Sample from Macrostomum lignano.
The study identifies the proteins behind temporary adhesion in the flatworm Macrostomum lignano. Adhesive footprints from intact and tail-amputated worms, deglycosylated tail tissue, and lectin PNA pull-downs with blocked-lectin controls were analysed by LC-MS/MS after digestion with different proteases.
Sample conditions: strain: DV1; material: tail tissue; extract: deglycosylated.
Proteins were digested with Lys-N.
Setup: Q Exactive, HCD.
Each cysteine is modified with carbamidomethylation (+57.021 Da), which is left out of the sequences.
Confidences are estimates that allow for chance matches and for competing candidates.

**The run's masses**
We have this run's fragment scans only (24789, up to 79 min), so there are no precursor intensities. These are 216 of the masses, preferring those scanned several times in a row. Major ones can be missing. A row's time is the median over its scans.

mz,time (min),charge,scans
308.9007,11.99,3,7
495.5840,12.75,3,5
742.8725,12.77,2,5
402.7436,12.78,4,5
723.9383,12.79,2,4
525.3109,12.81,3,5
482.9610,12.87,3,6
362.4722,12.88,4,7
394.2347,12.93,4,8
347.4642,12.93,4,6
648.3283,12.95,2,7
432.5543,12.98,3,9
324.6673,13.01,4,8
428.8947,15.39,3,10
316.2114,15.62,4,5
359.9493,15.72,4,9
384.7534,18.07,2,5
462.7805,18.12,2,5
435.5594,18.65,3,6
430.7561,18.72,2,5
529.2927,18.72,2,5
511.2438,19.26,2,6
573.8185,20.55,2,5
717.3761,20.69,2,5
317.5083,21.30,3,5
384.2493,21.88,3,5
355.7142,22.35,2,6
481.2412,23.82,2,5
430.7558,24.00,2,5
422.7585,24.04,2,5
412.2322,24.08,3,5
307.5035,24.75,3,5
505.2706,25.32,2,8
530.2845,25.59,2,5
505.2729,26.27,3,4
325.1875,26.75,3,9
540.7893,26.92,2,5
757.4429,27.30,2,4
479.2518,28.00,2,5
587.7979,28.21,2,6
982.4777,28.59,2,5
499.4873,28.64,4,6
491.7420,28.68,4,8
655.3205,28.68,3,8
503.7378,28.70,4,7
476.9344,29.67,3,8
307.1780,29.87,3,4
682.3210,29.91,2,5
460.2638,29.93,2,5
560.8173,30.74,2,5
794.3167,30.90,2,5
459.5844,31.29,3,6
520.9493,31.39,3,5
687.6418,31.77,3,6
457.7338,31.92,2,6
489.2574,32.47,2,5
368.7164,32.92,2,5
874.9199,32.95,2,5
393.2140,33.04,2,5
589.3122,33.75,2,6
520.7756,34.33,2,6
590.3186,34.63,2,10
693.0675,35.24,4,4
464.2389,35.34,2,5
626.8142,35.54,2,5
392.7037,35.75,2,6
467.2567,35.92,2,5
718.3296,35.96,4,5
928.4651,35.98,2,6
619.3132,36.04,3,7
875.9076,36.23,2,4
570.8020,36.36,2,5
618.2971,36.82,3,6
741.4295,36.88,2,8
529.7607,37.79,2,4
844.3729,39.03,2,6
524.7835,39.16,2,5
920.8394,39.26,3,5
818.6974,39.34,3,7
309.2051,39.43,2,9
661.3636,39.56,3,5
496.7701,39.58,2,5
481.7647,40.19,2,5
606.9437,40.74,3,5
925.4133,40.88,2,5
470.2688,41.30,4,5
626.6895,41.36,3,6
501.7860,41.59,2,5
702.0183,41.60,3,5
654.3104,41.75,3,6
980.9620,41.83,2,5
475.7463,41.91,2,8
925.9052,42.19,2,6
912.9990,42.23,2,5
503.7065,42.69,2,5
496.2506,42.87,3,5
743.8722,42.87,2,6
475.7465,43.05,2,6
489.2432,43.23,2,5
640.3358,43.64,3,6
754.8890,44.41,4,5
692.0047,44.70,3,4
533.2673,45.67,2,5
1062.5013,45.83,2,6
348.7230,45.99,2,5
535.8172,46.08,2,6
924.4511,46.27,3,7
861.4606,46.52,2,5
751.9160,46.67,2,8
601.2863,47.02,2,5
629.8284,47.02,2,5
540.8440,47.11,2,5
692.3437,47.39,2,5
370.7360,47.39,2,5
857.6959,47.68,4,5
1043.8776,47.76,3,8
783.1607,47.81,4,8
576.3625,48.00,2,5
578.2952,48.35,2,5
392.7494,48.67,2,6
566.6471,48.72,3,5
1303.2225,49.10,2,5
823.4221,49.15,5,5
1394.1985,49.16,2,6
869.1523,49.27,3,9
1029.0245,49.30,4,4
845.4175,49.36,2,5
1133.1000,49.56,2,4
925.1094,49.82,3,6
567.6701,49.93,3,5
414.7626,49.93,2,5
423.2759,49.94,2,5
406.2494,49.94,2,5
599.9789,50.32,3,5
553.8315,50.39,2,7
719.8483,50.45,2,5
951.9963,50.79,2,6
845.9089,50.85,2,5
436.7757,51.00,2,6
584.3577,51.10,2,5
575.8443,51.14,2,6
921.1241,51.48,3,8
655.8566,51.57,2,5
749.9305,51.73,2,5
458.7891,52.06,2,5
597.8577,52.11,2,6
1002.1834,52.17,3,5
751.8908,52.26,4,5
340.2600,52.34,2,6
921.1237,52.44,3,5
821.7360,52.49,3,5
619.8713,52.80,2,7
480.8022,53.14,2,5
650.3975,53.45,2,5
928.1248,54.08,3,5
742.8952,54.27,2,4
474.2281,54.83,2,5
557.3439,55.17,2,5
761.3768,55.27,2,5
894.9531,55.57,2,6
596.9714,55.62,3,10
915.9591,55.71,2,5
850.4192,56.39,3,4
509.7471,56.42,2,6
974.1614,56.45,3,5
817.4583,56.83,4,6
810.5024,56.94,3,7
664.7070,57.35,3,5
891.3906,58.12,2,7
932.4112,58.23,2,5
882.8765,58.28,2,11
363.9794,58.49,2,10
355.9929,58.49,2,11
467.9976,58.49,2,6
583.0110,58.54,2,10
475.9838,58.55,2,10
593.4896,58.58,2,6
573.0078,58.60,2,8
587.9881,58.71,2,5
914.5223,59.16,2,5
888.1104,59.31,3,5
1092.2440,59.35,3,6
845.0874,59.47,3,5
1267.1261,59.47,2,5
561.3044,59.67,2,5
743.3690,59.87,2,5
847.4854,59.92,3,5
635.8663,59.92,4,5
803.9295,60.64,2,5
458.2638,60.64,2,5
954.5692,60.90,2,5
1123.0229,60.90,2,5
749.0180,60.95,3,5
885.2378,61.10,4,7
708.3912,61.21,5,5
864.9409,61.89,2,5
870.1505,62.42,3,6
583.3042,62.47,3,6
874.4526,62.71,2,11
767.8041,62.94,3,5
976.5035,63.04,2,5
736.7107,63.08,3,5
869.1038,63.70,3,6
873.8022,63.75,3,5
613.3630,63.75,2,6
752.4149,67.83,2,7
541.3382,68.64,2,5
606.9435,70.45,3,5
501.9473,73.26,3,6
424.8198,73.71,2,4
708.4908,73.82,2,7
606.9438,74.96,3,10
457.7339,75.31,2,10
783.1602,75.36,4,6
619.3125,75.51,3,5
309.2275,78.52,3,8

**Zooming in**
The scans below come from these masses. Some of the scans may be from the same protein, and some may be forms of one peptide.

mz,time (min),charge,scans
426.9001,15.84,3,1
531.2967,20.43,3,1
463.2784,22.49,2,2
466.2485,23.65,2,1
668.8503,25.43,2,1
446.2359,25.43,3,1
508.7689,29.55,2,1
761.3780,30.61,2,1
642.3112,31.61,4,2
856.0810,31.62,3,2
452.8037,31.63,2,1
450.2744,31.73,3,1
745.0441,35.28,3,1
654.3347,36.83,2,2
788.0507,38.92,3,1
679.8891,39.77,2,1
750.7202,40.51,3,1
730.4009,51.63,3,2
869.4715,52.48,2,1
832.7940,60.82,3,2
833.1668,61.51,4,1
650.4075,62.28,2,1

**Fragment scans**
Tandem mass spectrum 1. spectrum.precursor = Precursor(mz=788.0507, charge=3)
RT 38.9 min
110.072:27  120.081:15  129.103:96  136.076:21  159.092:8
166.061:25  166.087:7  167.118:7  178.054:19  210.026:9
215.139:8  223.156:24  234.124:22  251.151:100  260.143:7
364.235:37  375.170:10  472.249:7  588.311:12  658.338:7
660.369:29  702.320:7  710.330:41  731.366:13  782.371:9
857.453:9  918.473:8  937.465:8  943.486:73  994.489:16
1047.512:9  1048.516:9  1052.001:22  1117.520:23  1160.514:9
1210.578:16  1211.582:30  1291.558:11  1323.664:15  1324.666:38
Peak labels:
- 159.092: W immonium
- 260.143: b_2
- 375.170: b_3
- 472.249: y_9^2
- 658.338: y_12^2
- 660.369: y_6
- 710.330: b_11^2
- 782.371: parent-NH3^3
- 857.453: y_15^2
- 937.465: y_16^2
- 943.486: y_9
- 994.489: y_17^2
- 1052.001: y_18^2
- 1117.520: y_19^2
Hits:
#1 KMDNCWLVRTDPADVARVES [very likely]

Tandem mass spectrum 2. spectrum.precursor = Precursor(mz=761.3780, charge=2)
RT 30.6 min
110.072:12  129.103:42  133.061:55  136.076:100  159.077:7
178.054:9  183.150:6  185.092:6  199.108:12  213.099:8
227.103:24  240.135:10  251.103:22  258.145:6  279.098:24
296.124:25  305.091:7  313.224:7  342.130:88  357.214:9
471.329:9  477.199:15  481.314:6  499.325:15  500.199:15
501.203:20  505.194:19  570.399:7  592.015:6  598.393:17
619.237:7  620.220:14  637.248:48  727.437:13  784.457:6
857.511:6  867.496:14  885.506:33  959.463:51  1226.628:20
Peak labels:
- 133.061: y_1
- 136.076: Y immonium
- 159.077: AS internal
- 199.108: TP internal
- 227.103: PE internal
- 240.135: ASV-H2O internal
- 258.145: ASV internal
- 279.098: y_2-NH3
- 296.124: y_2
- 313.224: b_3
- 342.130: PED internal
- 357.214: ASVV internal
- 471.329: a_5
- 481.314: b_5-H2O
- 499.325: b_5
- 505.194: PEDY internal
- 570.399: a_6
- 598.393: b_6
- 619.237: y_5-H2O
- 620.220: y_5-NH3
- 637.248: y_5
- 727.437: b_7
- 784.457: b_8
- 857.511: a_9
- 867.496: b_9-H2O
- 885.506: b_9
- 1226.628: b_12
Hits:
#1 KIASVVEGTPEDYN [near certain]

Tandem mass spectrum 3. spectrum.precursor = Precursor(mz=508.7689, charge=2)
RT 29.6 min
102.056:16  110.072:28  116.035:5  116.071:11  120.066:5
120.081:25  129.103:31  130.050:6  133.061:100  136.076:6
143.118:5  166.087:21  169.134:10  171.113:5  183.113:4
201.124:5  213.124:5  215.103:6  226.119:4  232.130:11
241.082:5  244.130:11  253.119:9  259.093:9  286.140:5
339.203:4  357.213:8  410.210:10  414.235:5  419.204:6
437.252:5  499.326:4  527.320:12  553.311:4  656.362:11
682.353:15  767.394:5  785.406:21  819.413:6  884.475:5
Peak labels:
- 102.056: E immonium
- 116.035: y_1-NH3
- 133.061: y_1
- 143.118: LG-CO internal
- 171.113: LG internal
- 215.103: y_2-NH3
- 226.119: b_2-H2O
- 232.130: y_2
- 241.082: EE-H2O internal
- 244.130: b_2
- 259.093: EE internal
- 286.140: DLG internal
- 339.203: b_3-H2O
- 357.213: b_3
- 414.235: b_4
- 499.326: a_5
- 527.320: b_5
- 656.362: b_6
- 767.394: b_7-H2O
- 785.406: b_7
- 884.475: b_8
Hits:
#1 KDLGLEEVN [near certain]

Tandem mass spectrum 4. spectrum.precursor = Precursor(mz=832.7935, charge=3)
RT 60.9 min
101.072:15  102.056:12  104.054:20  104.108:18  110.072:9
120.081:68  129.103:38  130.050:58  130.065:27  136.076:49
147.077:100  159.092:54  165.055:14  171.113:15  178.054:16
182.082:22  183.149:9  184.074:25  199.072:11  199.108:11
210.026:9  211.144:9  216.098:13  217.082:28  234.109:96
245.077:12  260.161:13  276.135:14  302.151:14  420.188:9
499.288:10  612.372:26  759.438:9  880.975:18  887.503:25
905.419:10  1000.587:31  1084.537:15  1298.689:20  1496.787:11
Peak labels:
- 101.072: Q immonium
- 102.056: E immonium
- 120.081: F immonium
- 130.050: y_1-NH3
- 147.077: y_1
- 159.092: W immonium
- 171.113: GI internal
- 183.149: LP-CO internal
- 199.108: PT internal
- 211.144: LP internal
- 216.098: y_2-H2O
- 217.082: y_2-NH3
- 234.109: y_2
- 276.135: FQ internal
- 420.188: y_3
- 499.288: b_5
- 612.372: b_6
- 759.438: b_7
- 887.503: b_8
- 1000.587: b_9
- 1298.689: y_11
- 1496.787: y_13
Hits:
#1 KGIAEIFQLPTPNIDRVLAWSQ [very likely]

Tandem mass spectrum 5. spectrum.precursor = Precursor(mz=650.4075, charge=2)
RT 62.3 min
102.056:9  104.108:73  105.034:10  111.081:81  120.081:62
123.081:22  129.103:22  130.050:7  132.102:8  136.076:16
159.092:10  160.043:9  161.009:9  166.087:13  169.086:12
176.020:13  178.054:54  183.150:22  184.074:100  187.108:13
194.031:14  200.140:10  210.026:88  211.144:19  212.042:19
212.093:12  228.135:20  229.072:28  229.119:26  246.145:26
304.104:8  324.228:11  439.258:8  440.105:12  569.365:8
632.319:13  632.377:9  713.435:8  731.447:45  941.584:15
Peak labels:
- 120.081: F immonium
- 132.102: y_1
- 228.135: y_2-H2O
- 229.119: y_2-NH3
- 246.145: y_2
- 324.228: PIL internal
- 569.365: y_5
- 632.377: b_6
- 713.435: b_7-H2O
- 731.447: b_7
- 941.584: b_9
Hits:
#1 KTAAFLVPILNL [very likely]

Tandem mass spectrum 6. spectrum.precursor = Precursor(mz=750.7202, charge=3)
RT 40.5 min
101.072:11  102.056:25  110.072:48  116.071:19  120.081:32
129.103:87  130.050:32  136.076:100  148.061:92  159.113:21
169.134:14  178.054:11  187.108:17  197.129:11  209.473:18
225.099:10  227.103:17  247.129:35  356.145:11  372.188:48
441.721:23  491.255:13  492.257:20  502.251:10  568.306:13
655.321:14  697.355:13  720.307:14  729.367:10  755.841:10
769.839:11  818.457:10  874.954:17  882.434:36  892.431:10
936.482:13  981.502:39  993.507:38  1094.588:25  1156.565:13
Peak labels:
- 101.072: Q immonium
- 102.056: E immonium
- 110.072: H immonium
- 130.050: y_1-H2O
- 136.076: Y immonium
- 148.061: y_1
- 159.113: SV-CO internal
- 169.134: PV-CO internal
- 187.108: SV internal
- 197.129: PV internal
- 225.099: HS internal
- 247.129: y_2
- 372.188: b_4
- 441.721: b_9^2
- 491.255: b_10^2
- 502.251: y_5
- 568.306: b_6
- 697.355: b_7
- 874.954: b_17^2
- 882.434: b_9
- 936.482: y_9
- 981.502: b_10
- 993.507: y_10
- 1094.588: b_11
- 1156.565: y_11
Hits:
#1 KAGDPVEQGVLYGPLHSPASVE [near certain]

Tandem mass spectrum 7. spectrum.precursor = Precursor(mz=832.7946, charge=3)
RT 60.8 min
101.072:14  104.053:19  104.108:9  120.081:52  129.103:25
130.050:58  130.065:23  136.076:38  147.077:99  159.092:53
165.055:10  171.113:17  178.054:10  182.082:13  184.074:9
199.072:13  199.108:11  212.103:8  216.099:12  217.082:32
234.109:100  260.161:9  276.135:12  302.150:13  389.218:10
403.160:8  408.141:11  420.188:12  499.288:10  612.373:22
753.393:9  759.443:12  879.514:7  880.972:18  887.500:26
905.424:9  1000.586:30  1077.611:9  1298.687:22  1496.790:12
The same precursor as scan 4 and at about the same time. Shared peaks include that scan's b_7, b_8, b_9, y_1, y_2, y_3, y_11 and y_13.
Peak labels:
- 101.072: Q immonium
- 120.081: F immonium
- 130.050: y_1-NH3
- 147.077: y_1
- 159.092: W immonium
- 171.113: GI internal
- 199.108: PT internal
- 212.103: PN internal
- 216.099: y_2-H2O
- 217.082: y_2-NH3
- 234.109: y_2
- 276.135: FQ internal
- 389.218: IFQ internal
- 403.160: y_3-NH3
- 420.188: y_3
- 499.288: b_5
- 612.373: b_6
- 759.443: b_7
- 887.500: b_8
- 1000.586: b_9
- 1298.687: y_11
- 1496.790: y_13
Hits:
#1 KGIAEIFQLPTPNIDRVLAWSQ [very likely]

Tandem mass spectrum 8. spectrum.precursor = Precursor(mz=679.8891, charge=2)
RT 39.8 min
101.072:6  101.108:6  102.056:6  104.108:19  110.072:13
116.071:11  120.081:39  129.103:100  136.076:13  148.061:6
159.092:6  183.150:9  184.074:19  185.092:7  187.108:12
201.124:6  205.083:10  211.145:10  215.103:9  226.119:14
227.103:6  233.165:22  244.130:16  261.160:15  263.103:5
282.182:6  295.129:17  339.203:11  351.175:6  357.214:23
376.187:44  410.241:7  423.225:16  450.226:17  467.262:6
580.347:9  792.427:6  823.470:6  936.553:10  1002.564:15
Peak labels:
- 101.072: Q immonium
- 101.108: a_1
- 102.056: E immonium
- 120.081: F immonium
- 148.061: y_1
- 226.119: b_2-H2O
- 227.103: b_2-NH3
- 244.130: b_2
- 282.182: PLA internal
- 295.129: y_2
- 339.203: b_3-H2O
- 357.214: b_3
- 410.241: PLAQ internal
- 423.225: y_3
- 467.262: PLAQG internal
- 580.347: PLAQGI internal
- 792.427: y_7
- 823.470: b_8
- 936.553: b_9
- 1002.564: y_9
Hits:
#1 KDLPLAQGIKFE [near certain]

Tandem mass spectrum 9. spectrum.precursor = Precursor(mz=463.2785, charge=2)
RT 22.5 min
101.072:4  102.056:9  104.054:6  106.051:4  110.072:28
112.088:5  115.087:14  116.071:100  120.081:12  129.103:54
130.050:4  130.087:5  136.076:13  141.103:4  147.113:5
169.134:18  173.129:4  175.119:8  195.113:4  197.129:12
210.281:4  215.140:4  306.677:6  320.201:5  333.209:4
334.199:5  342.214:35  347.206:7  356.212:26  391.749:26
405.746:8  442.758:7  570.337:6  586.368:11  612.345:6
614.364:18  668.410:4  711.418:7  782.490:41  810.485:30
Peak labels:
- 102.056: E immonium
- 112.088: R-NH3 immonium
- 116.071: y_1
- 197.129: y_2-H2O
- 215.140: y_2
- 347.206: b_6-H2O^2
- 356.212: b_6^2
- 405.746: b_7^2
- 586.368: a_5
- 614.364: b_5
- 711.418: b_6
- 782.490: a_7
- 810.485: b_7
Hits:
#1 KRETVPVP [very likely]

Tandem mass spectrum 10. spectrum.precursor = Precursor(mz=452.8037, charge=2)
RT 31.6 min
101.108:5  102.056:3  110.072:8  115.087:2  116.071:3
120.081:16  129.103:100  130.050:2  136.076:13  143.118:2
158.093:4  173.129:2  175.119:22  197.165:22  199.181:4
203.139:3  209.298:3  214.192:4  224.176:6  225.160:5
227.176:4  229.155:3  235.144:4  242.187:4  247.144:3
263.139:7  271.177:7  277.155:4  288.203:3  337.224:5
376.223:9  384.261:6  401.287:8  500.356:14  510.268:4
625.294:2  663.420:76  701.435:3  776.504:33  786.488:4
Peak labels:
- 101.108: a_1
- 136.076: Y immonium
- 158.093: y_1-NH3
- 175.119: y_1
- 199.181: LL-CO internal
- 214.192: a_2
- 224.176: b_2-H2O
- 225.160: b_2-NH3
- 227.176: LL internal
- 235.144: YV-CO internal
- 242.187: b_2
- 263.139: YV internal
- 271.177: y_2-NH3
- 277.155: IY internal
- 288.203: y_2
- 376.223: IYV internal
- 384.261: y_3-NH3
- 401.287: y_3
- 500.356: y_4
- 663.420: y_5
- 776.504: y_6
Hits:
#1 KIYVLLR [near certain]

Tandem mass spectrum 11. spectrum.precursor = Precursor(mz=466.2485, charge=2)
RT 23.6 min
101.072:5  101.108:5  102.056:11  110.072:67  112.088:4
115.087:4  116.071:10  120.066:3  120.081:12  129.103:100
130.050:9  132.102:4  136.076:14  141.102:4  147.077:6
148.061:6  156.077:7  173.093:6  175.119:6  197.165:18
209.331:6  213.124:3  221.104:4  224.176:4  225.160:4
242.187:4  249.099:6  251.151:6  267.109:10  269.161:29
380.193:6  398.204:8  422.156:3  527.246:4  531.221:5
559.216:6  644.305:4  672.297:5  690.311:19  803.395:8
Peak labels:
- 101.108: a_1
- 102.056: E immonium
- 110.072: H immonium
- 132.102: y_1
- 136.076: Y immonium
- 224.176: b_2-H2O
- 225.160: b_2-NH3
- 242.187: b_2
- 249.099: EH-H2O internal
- 251.151: y_2-H2O
- 267.109: EH internal
- 269.161: y_2
- 380.193: y_3-H2O
- 398.204: y_3
- 422.156: YEE internal
- 527.246: y_4
- 559.216: YEEH internal
- 672.297: y_5-H2O
- 690.311: y_5
- 803.395: y_6
Hits:
#1 KIYEEHL [near certain]

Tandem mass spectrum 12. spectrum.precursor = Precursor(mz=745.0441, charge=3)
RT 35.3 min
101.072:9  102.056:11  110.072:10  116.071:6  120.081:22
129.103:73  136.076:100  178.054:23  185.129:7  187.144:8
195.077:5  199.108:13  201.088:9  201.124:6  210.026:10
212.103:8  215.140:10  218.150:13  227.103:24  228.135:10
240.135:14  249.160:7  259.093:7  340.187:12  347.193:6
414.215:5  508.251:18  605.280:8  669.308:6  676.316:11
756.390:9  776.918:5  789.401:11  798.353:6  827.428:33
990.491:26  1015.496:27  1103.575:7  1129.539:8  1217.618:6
Peak labels:
- 101.072: Q immonium
- 102.056: E immonium
- 136.076: Y immonium
- 185.129: LA internal
- 199.108: PE-CO internal
- 201.088: AE internal
- 201.124: y_2-NH3
- 212.103: NP internal
- 218.150: y_2
- 227.103: PE internal
- 228.135: IN internal
- 240.135: b_2-NH3
- 259.093: EE internal
- 340.187: PEL internal
- 347.193: y_3
- 414.215: b_7^2
- 508.251: y_9^2
- 605.280: y_5
- 669.308: PELAEE internal
- 676.316: y_6
- 756.390: b_6
- 789.401: y_7
- 827.428: b_7
- 990.491: b_8
- 1015.496: y_9
- 1103.575: b_9
- 1129.539: y_10
- 1217.618: b_10
Hits:
#1 KQLEEQAYINPELAEEEKA via the M+1 peak [near certain]

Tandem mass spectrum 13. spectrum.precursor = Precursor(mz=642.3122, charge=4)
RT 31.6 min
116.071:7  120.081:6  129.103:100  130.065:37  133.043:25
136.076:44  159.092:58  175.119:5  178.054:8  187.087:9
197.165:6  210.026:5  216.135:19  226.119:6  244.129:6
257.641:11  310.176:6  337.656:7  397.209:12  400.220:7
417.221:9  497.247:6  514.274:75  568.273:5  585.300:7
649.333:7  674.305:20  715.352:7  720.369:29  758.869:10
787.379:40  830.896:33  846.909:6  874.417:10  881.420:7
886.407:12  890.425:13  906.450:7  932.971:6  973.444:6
Peak labels:
- 133.043: C(cam) immonium
- 136.076: Y immonium
- 159.092: W immonium
- 175.119: y_1
- 257.641: y_5^2
- 337.656: y_6^2
- 417.221: y_4
- 497.247: b_10^2
- 514.274: y_5
- 649.333: b_7
- 674.305: y_6
- 715.352: y_13^2
- 720.369: b_8
- 758.869: y_14^2
- 830.896: y_16^2
- 846.909: b_17^2
- 874.417: y_8
- 881.420: b_18-H2O^2
- 890.425: b_18^2
- 906.450: b_9
Hits:
#1 KGVYSGGAWSGSGNRIDSICPANGR [near certain]

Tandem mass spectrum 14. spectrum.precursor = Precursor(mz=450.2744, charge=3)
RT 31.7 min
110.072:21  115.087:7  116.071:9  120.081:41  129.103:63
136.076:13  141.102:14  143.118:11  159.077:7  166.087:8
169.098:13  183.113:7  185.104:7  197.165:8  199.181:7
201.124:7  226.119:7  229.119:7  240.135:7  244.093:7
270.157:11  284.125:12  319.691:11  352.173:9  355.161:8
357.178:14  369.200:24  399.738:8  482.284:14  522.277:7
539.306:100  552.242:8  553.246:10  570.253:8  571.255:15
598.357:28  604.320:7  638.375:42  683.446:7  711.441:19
Peak labels:
- 110.072: H immonium
- 185.104: y_3^2
- 201.124: ID-CO internal
- 229.119: ID internal
- 244.093: DAG internal
- 270.157: y_5^2
- 319.691: y_6^2
- 352.173: y_3-NH3
- 357.178: IDAG internal
- 369.200: y_3
- 482.284: y_4
- 522.277: y_5-NH3
- 539.306: y_5
- 598.357: b_6
- 638.375: y_6
- 683.446: a_7
- 711.441: b_7
Hits:
#1 KLIDAGIVGLHRG [very likely]

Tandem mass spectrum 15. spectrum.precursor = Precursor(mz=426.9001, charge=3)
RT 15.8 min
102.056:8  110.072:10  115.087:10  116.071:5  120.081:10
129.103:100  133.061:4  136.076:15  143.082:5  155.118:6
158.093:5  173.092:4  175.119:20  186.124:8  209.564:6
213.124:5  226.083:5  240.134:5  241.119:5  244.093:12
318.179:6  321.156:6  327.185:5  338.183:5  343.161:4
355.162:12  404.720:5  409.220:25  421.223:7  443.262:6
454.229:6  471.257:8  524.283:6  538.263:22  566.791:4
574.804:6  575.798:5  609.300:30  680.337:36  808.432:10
Peak labels:
- 102.056: E immonium
- 115.087: AA-CO internal
- 136.076: Y immonium
- 143.082: AA internal
- 158.093: y_1-NH3
- 175.119: y_1
- 226.083: EN-H2O internal
- 240.134: b_2-H2O
- 241.119: b_2-NH3
- 244.093: EN internal
- 321.156: y_2-NH3
- 327.185: b_6-NH3^2
- 338.183: y_2
- 343.161: ENV internal
- 355.162: b_3-NH3
- 404.720: y_7^2
- 409.220: y_3
- 421.223: parent-NH3^3
- 443.262: a_4
- 454.229: b_4-NH3
- 471.257: b_4
- 538.263: y_4
- 566.791: y_10-H2O^2
- 575.798: y_10^2
- 609.300: y_5
- 680.337: y_6
- 808.432: y_7
Hits:
#1 KENVKAAEAYR [near certain]

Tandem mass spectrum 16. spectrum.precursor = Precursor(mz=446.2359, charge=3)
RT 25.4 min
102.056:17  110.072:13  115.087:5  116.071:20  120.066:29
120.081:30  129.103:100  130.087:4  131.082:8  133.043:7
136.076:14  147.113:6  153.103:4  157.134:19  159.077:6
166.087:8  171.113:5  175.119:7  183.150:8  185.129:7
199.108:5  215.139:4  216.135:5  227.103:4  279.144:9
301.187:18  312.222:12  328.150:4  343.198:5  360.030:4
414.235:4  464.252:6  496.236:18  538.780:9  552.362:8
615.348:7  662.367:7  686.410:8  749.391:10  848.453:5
Peak labels:
- 102.056: y_1-H2O
- 120.066: y_1
- 133.043: C(cam) immonium
- 199.108: b_4-NH3^2
- 215.139: y_2-H2O
- 343.198: b_3
- 414.235: b_4
- 496.236: b_9^2
- 662.367: y_5
- 749.391: y_6
Hits:
#1 KVDASSSCRLLT [near certain]

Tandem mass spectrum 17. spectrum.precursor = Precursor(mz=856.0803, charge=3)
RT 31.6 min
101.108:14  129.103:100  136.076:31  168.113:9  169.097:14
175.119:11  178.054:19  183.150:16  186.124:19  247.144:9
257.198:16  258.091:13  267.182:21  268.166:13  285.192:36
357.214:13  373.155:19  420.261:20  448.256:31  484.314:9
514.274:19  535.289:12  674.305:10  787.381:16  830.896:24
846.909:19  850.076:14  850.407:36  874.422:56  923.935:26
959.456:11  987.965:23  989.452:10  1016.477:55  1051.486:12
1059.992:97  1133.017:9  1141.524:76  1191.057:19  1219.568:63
The same neutral mass as scan 13, in a different charge state and at about the same time. Shared peaks include that scan's b_17^2, y_1, y_5, y_6, y_8 and y_16^2.
Peak labels:
- 101.108: a_1
- 136.076: Y immonium
- 168.113: b_2-H2O
- 169.097: b_2-NH3
- 175.119: y_1
- 186.124: b_2
- 257.198: a_3
- 258.091: CP internal
- 267.182: b_3-H2O
- 268.166: b_3-NH3
- 285.192: b_3
- 420.261: a_4
- 448.256: b_4
- 514.274: y_5
- 535.289: b_5
- 674.305: y_6
- 830.896: y_16^2
- 846.909: b_17^2
- 850.076: parent-H2O^3
- 850.407: parent-NH3^3
- 874.422: y_8
- 923.935: y_17^2
- 959.456: y_18^2
- 987.965: y_19^2
- 989.452: y_9
- 1016.477: y_20^2
- 1051.486: y_21-NH3^2
- 1059.992: y_21^2
- 1133.017: y_22-NH3^2
- 1141.524: y_22^2
- 1191.057: y_23^2
- 1219.568: y_24^2
Hits:
#1 KGVYSGGAWSGSGNRIDSICPANGR [near certain]

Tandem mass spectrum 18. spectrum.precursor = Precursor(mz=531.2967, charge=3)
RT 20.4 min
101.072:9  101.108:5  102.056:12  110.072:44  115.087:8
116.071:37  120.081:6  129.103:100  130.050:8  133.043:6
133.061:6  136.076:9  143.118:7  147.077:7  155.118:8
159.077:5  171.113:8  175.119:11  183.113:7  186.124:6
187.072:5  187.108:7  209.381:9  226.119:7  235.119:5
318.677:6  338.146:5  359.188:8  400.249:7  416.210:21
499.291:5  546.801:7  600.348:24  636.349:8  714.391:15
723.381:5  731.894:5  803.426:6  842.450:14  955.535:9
Peak labels:
- 101.072: Q immonium
- 101.108: a_1
- 102.056: y_1-H2O
- 110.072: H immonium
- 183.113: b_2-NH3
- 318.677: b_6^2
- 338.146: AEH internal
- 499.291: b_5
- 546.801: y_9^2
- 600.348: y_5
- 636.349: b_6
- 714.391: y_6
- 723.381: y_13-NH3^2
- 731.894: y_13^2
- 842.450: y_7
- 955.535: y_8
Hits:
#1 KAVAEHLQNPQVRT via the M+1 peak [very likely]

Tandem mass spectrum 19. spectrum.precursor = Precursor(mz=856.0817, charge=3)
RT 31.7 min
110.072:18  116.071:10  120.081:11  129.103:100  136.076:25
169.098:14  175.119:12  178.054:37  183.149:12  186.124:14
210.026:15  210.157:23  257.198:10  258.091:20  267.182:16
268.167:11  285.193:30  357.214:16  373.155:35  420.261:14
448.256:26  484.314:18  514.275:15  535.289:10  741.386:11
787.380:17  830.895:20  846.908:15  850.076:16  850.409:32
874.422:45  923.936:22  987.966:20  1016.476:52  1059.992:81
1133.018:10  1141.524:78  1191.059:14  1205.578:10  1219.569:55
Same neutral mass as scan 13, in a different charge state and at about the same time. The peaks in common include that scan's b_17^2, y_1, y_5, y_8 and y_16^2.
Peak labels:
- 136.076: Y immonium
- 169.098: b_2-NH3
- 175.119: y_1
- 186.124: b_2
- 257.198: a_3
- 258.091: CP internal
- 267.182: b_3-H2O
- 268.167: b_3-NH3
- 285.193: b_3
- 420.261: a_4
- 448.256: b_4
- 514.275: y_5
- 535.289: b_5
- 830.895: y_16^2
- 846.908: b_17^2
- 850.076: parent-H2O^3
- 850.409: parent-NH3^3
- 874.422: y_8
- 923.936: y_17^2
- 987.966: y_19^2
- 1016.476: y_20^2
- 1059.992: y_21^2
- 1133.018: y_22-NH3^2
- 1141.524: y_22^2
- 1191.059: y_23^2
- 1219.569: y_24^2
Hits:
#1 KGVYSGGAWSGSGNRIDSICPANGR [near certain]

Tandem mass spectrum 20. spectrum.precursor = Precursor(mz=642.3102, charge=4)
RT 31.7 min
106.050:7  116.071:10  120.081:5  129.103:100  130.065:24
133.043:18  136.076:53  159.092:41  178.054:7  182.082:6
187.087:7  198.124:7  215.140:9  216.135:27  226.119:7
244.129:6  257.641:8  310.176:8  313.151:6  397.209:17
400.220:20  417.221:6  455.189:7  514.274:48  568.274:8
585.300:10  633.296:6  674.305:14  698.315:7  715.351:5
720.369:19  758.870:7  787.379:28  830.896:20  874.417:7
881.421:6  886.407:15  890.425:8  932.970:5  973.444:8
Same neutral mass as scan 17, in a different charge state and at about the same time. Recurring here: scan 17's y_5, y_6, y_8 and y_16^2.
Peak labels:
- 133.043: C(cam) immonium
- 136.076: Y immonium
- 159.092: W immonium
- 257.641: y_5^2
- 417.221: y_4
- 514.274: y_5
- 674.305: y_6
- 715.351: y_13^2
- 720.369: b_8
- 758.870: y_14^2
- 830.896: y_16^2
- 874.417: y_8
- 881.421: b_18-H2O^2
- 890.425: b_18^2
Hits:
#1 KGVYSGGAWSGSGNRIDSICPANGR [very likely]

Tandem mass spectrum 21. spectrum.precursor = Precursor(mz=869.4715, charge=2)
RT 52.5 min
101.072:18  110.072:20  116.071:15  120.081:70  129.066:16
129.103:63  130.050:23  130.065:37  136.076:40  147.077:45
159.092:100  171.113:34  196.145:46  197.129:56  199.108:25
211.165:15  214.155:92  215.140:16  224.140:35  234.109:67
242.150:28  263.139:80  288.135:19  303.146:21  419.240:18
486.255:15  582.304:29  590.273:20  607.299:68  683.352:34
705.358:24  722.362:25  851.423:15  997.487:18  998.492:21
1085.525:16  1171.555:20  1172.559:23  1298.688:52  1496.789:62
Peak labels:
- 101.072: a_1
- 129.066: y_1-H2O
- 130.050: y_1-NH3
- 147.077: y_1
- 159.092: W immonium
- 214.155: a_2
- 224.140: b_2-H2O
- 234.109: y_2
- 242.150: b_2
- 1298.688: y_11
- 1496.789: y_13
Hits:
#1 QLPTPNIDRVLAWSQ [long shot]

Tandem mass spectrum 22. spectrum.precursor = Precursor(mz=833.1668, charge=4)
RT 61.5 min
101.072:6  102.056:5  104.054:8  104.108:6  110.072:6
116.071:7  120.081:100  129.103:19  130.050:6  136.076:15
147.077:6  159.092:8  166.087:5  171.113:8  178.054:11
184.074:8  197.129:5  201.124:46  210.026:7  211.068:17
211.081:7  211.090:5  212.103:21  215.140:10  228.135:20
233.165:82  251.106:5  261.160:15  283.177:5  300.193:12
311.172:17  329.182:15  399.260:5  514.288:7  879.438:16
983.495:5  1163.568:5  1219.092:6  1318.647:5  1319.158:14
Peak labels: nothing assigned
Hits: no peptide assigned

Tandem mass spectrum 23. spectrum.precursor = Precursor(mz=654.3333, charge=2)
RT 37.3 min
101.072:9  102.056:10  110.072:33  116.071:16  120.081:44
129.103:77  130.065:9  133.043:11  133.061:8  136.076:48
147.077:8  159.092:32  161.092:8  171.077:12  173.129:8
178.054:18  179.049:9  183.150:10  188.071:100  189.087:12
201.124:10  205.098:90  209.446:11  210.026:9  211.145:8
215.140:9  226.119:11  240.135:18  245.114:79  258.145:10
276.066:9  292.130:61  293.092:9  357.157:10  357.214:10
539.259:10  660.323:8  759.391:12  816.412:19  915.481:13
Peak labels:
- 102.056: E immonium
- 159.092: W immonium
- 205.098: y_1
- 240.135: b_2-H2O
- 258.145: b_2
- 292.130: y_2
- 357.214: b_3
- 660.323: b_6
- 759.391: b_7
- 816.412: b_8
- 915.481: b_9
Hits:
#1 KEVDTSVGVTSW [very likely]

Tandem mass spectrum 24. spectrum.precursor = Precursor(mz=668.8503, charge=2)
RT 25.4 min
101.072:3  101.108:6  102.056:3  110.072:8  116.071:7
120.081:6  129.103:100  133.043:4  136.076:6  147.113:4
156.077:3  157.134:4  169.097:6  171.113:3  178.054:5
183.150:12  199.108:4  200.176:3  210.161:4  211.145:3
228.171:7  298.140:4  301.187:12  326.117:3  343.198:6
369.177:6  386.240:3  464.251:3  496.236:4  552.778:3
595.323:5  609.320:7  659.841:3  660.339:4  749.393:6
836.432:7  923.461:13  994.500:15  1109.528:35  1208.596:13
The same neutral mass as scan 16, at another charge and at about the same time. Shared peaks include scan 16's b_3, b_9^2 and y_6.
Peak labels:
- 101.108: a_1
- 102.056: y_1-H2O
- 133.043: C(cam) immonium
- 200.176: a_2
- 210.161: b_2-H2O
- 211.145: b_2-NH3
- 228.171: b_2
- 343.198: b_3
- 496.236: b_9^2
- 552.778: b_10^2
- 609.320: b_11^2
- 659.841: parent-H2O^2
- 660.339: parent-NH3^2
- 749.393: y_6
- 836.432: y_7
- 923.461: y_8
- 994.500: y_9
- 1109.528: y_10
- 1208.596: y_11
Hits:
#1 KVDASSSCRLLT [near certain]

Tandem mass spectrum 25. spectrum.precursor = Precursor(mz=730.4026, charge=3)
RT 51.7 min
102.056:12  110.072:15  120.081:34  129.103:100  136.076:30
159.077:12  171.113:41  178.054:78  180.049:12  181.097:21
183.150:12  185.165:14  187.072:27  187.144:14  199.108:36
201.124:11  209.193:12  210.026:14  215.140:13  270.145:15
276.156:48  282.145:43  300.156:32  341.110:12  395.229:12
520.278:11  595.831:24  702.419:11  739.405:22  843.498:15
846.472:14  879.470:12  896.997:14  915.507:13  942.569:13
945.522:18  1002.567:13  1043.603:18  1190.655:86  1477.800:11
Peak labels:
- 102.056: E immonium
- 136.076: Y immonium
- 159.077: a_2
- 171.113: PT-CO internal
- 181.097: PT-H2O internal
- 187.072: b_2
- 187.144: TL-CO internal
- 199.108: PT internal
- 201.124: LS internal
- 215.140: TL internal
- 276.156: y_2
- 282.145: b_3-H2O
- 300.156: b_3
- 520.278: y_4-H2O
- 595.831: y_10^2
- 739.405: y_13^2
- 846.472: y_15^2
- 879.470: y_7
- 896.997: y_16^2
- 945.522: y_17^2
- 1190.655: y_10
- 1477.800: y_13
Hits:
#1 ADIPTTLSSLPTIARNYVKE [very likely]

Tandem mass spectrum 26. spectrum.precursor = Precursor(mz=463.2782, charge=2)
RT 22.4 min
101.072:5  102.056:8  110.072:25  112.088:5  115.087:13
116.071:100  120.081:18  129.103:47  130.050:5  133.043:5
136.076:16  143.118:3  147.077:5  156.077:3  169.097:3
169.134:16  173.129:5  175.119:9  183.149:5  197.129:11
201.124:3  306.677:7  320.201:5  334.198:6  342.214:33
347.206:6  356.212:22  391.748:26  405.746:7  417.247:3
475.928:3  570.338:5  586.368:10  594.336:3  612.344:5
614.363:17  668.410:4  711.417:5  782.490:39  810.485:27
The same precursor as scan 9 and at about the same time. The peaks in common include scan 9's b_5, b_6, b_6^2, b_7, b_7^2 and y_1.
Peak labels:
- 102.056: E immonium
- 112.088: R-NH3 immonium
- 116.071: y_1
- 197.129: y_2-H2O
- 347.206: b_6-H2O^2
- 356.212: b_6^2
- 405.746: b_7^2
- 586.368: a_5
- 614.363: b_5
- 711.417: b_6
- 782.490: a_7
- 810.485: b_7
Hits:
#1 KRETVPVP [very likely]

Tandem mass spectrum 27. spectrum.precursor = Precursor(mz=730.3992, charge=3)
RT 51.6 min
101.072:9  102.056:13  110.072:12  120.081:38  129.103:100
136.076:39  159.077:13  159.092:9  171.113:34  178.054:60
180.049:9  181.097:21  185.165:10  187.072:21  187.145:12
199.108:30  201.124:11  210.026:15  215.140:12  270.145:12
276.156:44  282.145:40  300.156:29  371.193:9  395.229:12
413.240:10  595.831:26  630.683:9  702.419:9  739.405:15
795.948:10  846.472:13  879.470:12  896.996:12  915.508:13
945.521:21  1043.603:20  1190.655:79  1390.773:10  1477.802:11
The same precursor as scan 25 and at about the same time. Recurring here: that scan's y_7, y_10, y_10^2, y_13, y_13^2, y_15^2, y_16^2 and y_17^2.
Peak labels:
- 102.056: E immonium
- 136.076: Y immonium
- 159.077: a_2
- 171.113: PT-CO internal
- 181.097: PT-H2O internal
- 187.072: b_2
- 187.145: TL-CO internal
- 199.108: PT internal
- 201.124: LS internal
- 215.140: TL internal
- 276.156: y_2
- 282.145: b_3-H2O
- 300.156: b_3
- 413.240: IPTT internal
- 595.831: y_10^2
- 630.683: y_17^3
- 739.405: y_13^2
- 795.948: y_14^2
- 846.472: y_15^2
- 879.470: y_7
- 896.996: y_16^2
- 945.521: y_17^2
- 1190.655: y_10
- 1390.773: y_12
- 1477.802: y_13
Hits:
#1 ADIPTTLSSLPTIARNYVKE [near certain]

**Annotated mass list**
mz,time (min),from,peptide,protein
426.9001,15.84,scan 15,KENVKAAEAYR,Stress-induced-phosphoprotein 1 (A0A1I8GAJ9)
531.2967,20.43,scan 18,KAVAEHLQNPQVRT via the M+1 peak,Stress-induced-phosphoprotein 1 (A0A1I8GAJ9)
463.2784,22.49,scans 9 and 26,KRETVPVP,phosphoenolpyruvate carboxykinase (GTP) (A0A267GPT6)
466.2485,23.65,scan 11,KIYEEHL,Enhancer of rudimentary homolog (A0A267F8W9)
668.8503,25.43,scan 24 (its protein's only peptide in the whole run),KVDASSSCRLLT,Peroxiredoxin-5 (A0A267ENN1) (rests on one peptide)
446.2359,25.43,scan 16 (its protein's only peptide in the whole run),KVDASSSCRLLT,Peroxiredoxin-5 (A0A267ENN1) (rests on one peptide)
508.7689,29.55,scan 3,KDLGLEEVN,aldehyde dehydrogenase (NAD(+)) (A0A1I8GGD9)
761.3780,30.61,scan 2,KIASVVEGTPEDYN,aldehyde dehydrogenase (NAD(+)) (A0A1I8GGD9)
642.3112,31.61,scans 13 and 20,KGVYSGGAWSGSGNRIDSICPANGR,aldehyde dehydrogenase (NAD(+)) (A0A1I8GGD9)
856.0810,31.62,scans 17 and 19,KGVYSGGAWSGSGNRIDSICPANGR,aldehyde dehydrogenase (NAD(+)) (A0A1I8GGD9)
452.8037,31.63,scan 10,KIYVLLR,Enhancer of rudimentary homolog (A0A267F8W9)
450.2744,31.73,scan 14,KLIDAGIVGLHRG,a variant or close relative of Stress-induced-phosphoprotein 1 (A0A1I8GAJ9)
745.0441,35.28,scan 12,KQLEEQAYINPELAEEEKA via the M+1 peak,Stress-induced-phosphoprotein 1 (A0A1I8GAJ9)
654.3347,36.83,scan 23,KEVDTSVGVTSW,phosphoenolpyruvate carboxykinase (GTP) (A0A267GPT6)
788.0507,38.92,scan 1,KMDNCWLVRTDPADVARVES,phosphoenolpyruvate carboxykinase (GTP) (A0A267GPT6)
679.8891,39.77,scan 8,KDLPLAQGIKFE,aldehyde dehydrogenase (NAD(+)) (A0A1I8GGD9)
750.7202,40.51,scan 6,KAGDPVEQGVLYGPLHSPASVE,aldehyde dehydrogenase (NAD(+)) (A0A1I8GGD9)
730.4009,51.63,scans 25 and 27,ADIPTTLSSLPTIARNYVKE,phosphoenolpyruvate carboxykinase (GTP) (A0A267GPT6)
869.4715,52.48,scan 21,QLPTPNIDRVLAWSQ (only a guess),"Stress-induced-phosphoprotein 1 (A0A1I8GAJ9), if the peptide is right"
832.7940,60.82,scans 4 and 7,KGIAEIFQLPTPNIDRVLAWSQ,Stress-induced-phosphoprotein 1 (A0A1I8GAJ9)
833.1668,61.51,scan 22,unknown,-
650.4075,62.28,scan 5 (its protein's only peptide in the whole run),KTAAFLVPILNL,RNA helicase (A0A267FZV1) (rests on one peptide)

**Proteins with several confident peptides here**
- Scans 1, 9, 23, 25, 26 and 27: 4 peptides of phosphoenolpyruvate carboxykinase (GTP) (BOX15_Mlig014597g1, A0A267GPT6). These scans cover residues 28-47, 85-104, 113-120 and 391-402 of its 640 residues.
- Scans 2, 3, 6, 8, 13, 17, 19 and 20: 5 peptides of aldehyde dehydrogenase (NAD(+)) (A0A1I8GGD9). These scans cover residues 788-835, 1067-1088 and 1241-1252 of its 1252 residues.
- Scans 4, 7, 12, 14, 15 and 18: 5 peptides of Stress-induced-phosphoprotein 1 (A0A1I8GAJ9) or of its close relatives. Scan 21 may belong here too.
- Scans 10 and 11: 2 peptides of Enhancer of rudimentary homolog (BOX15_Mlig020084g1, A0A267F8W9). These scans cover residues 21-27 and 77-83 of its 88 residues.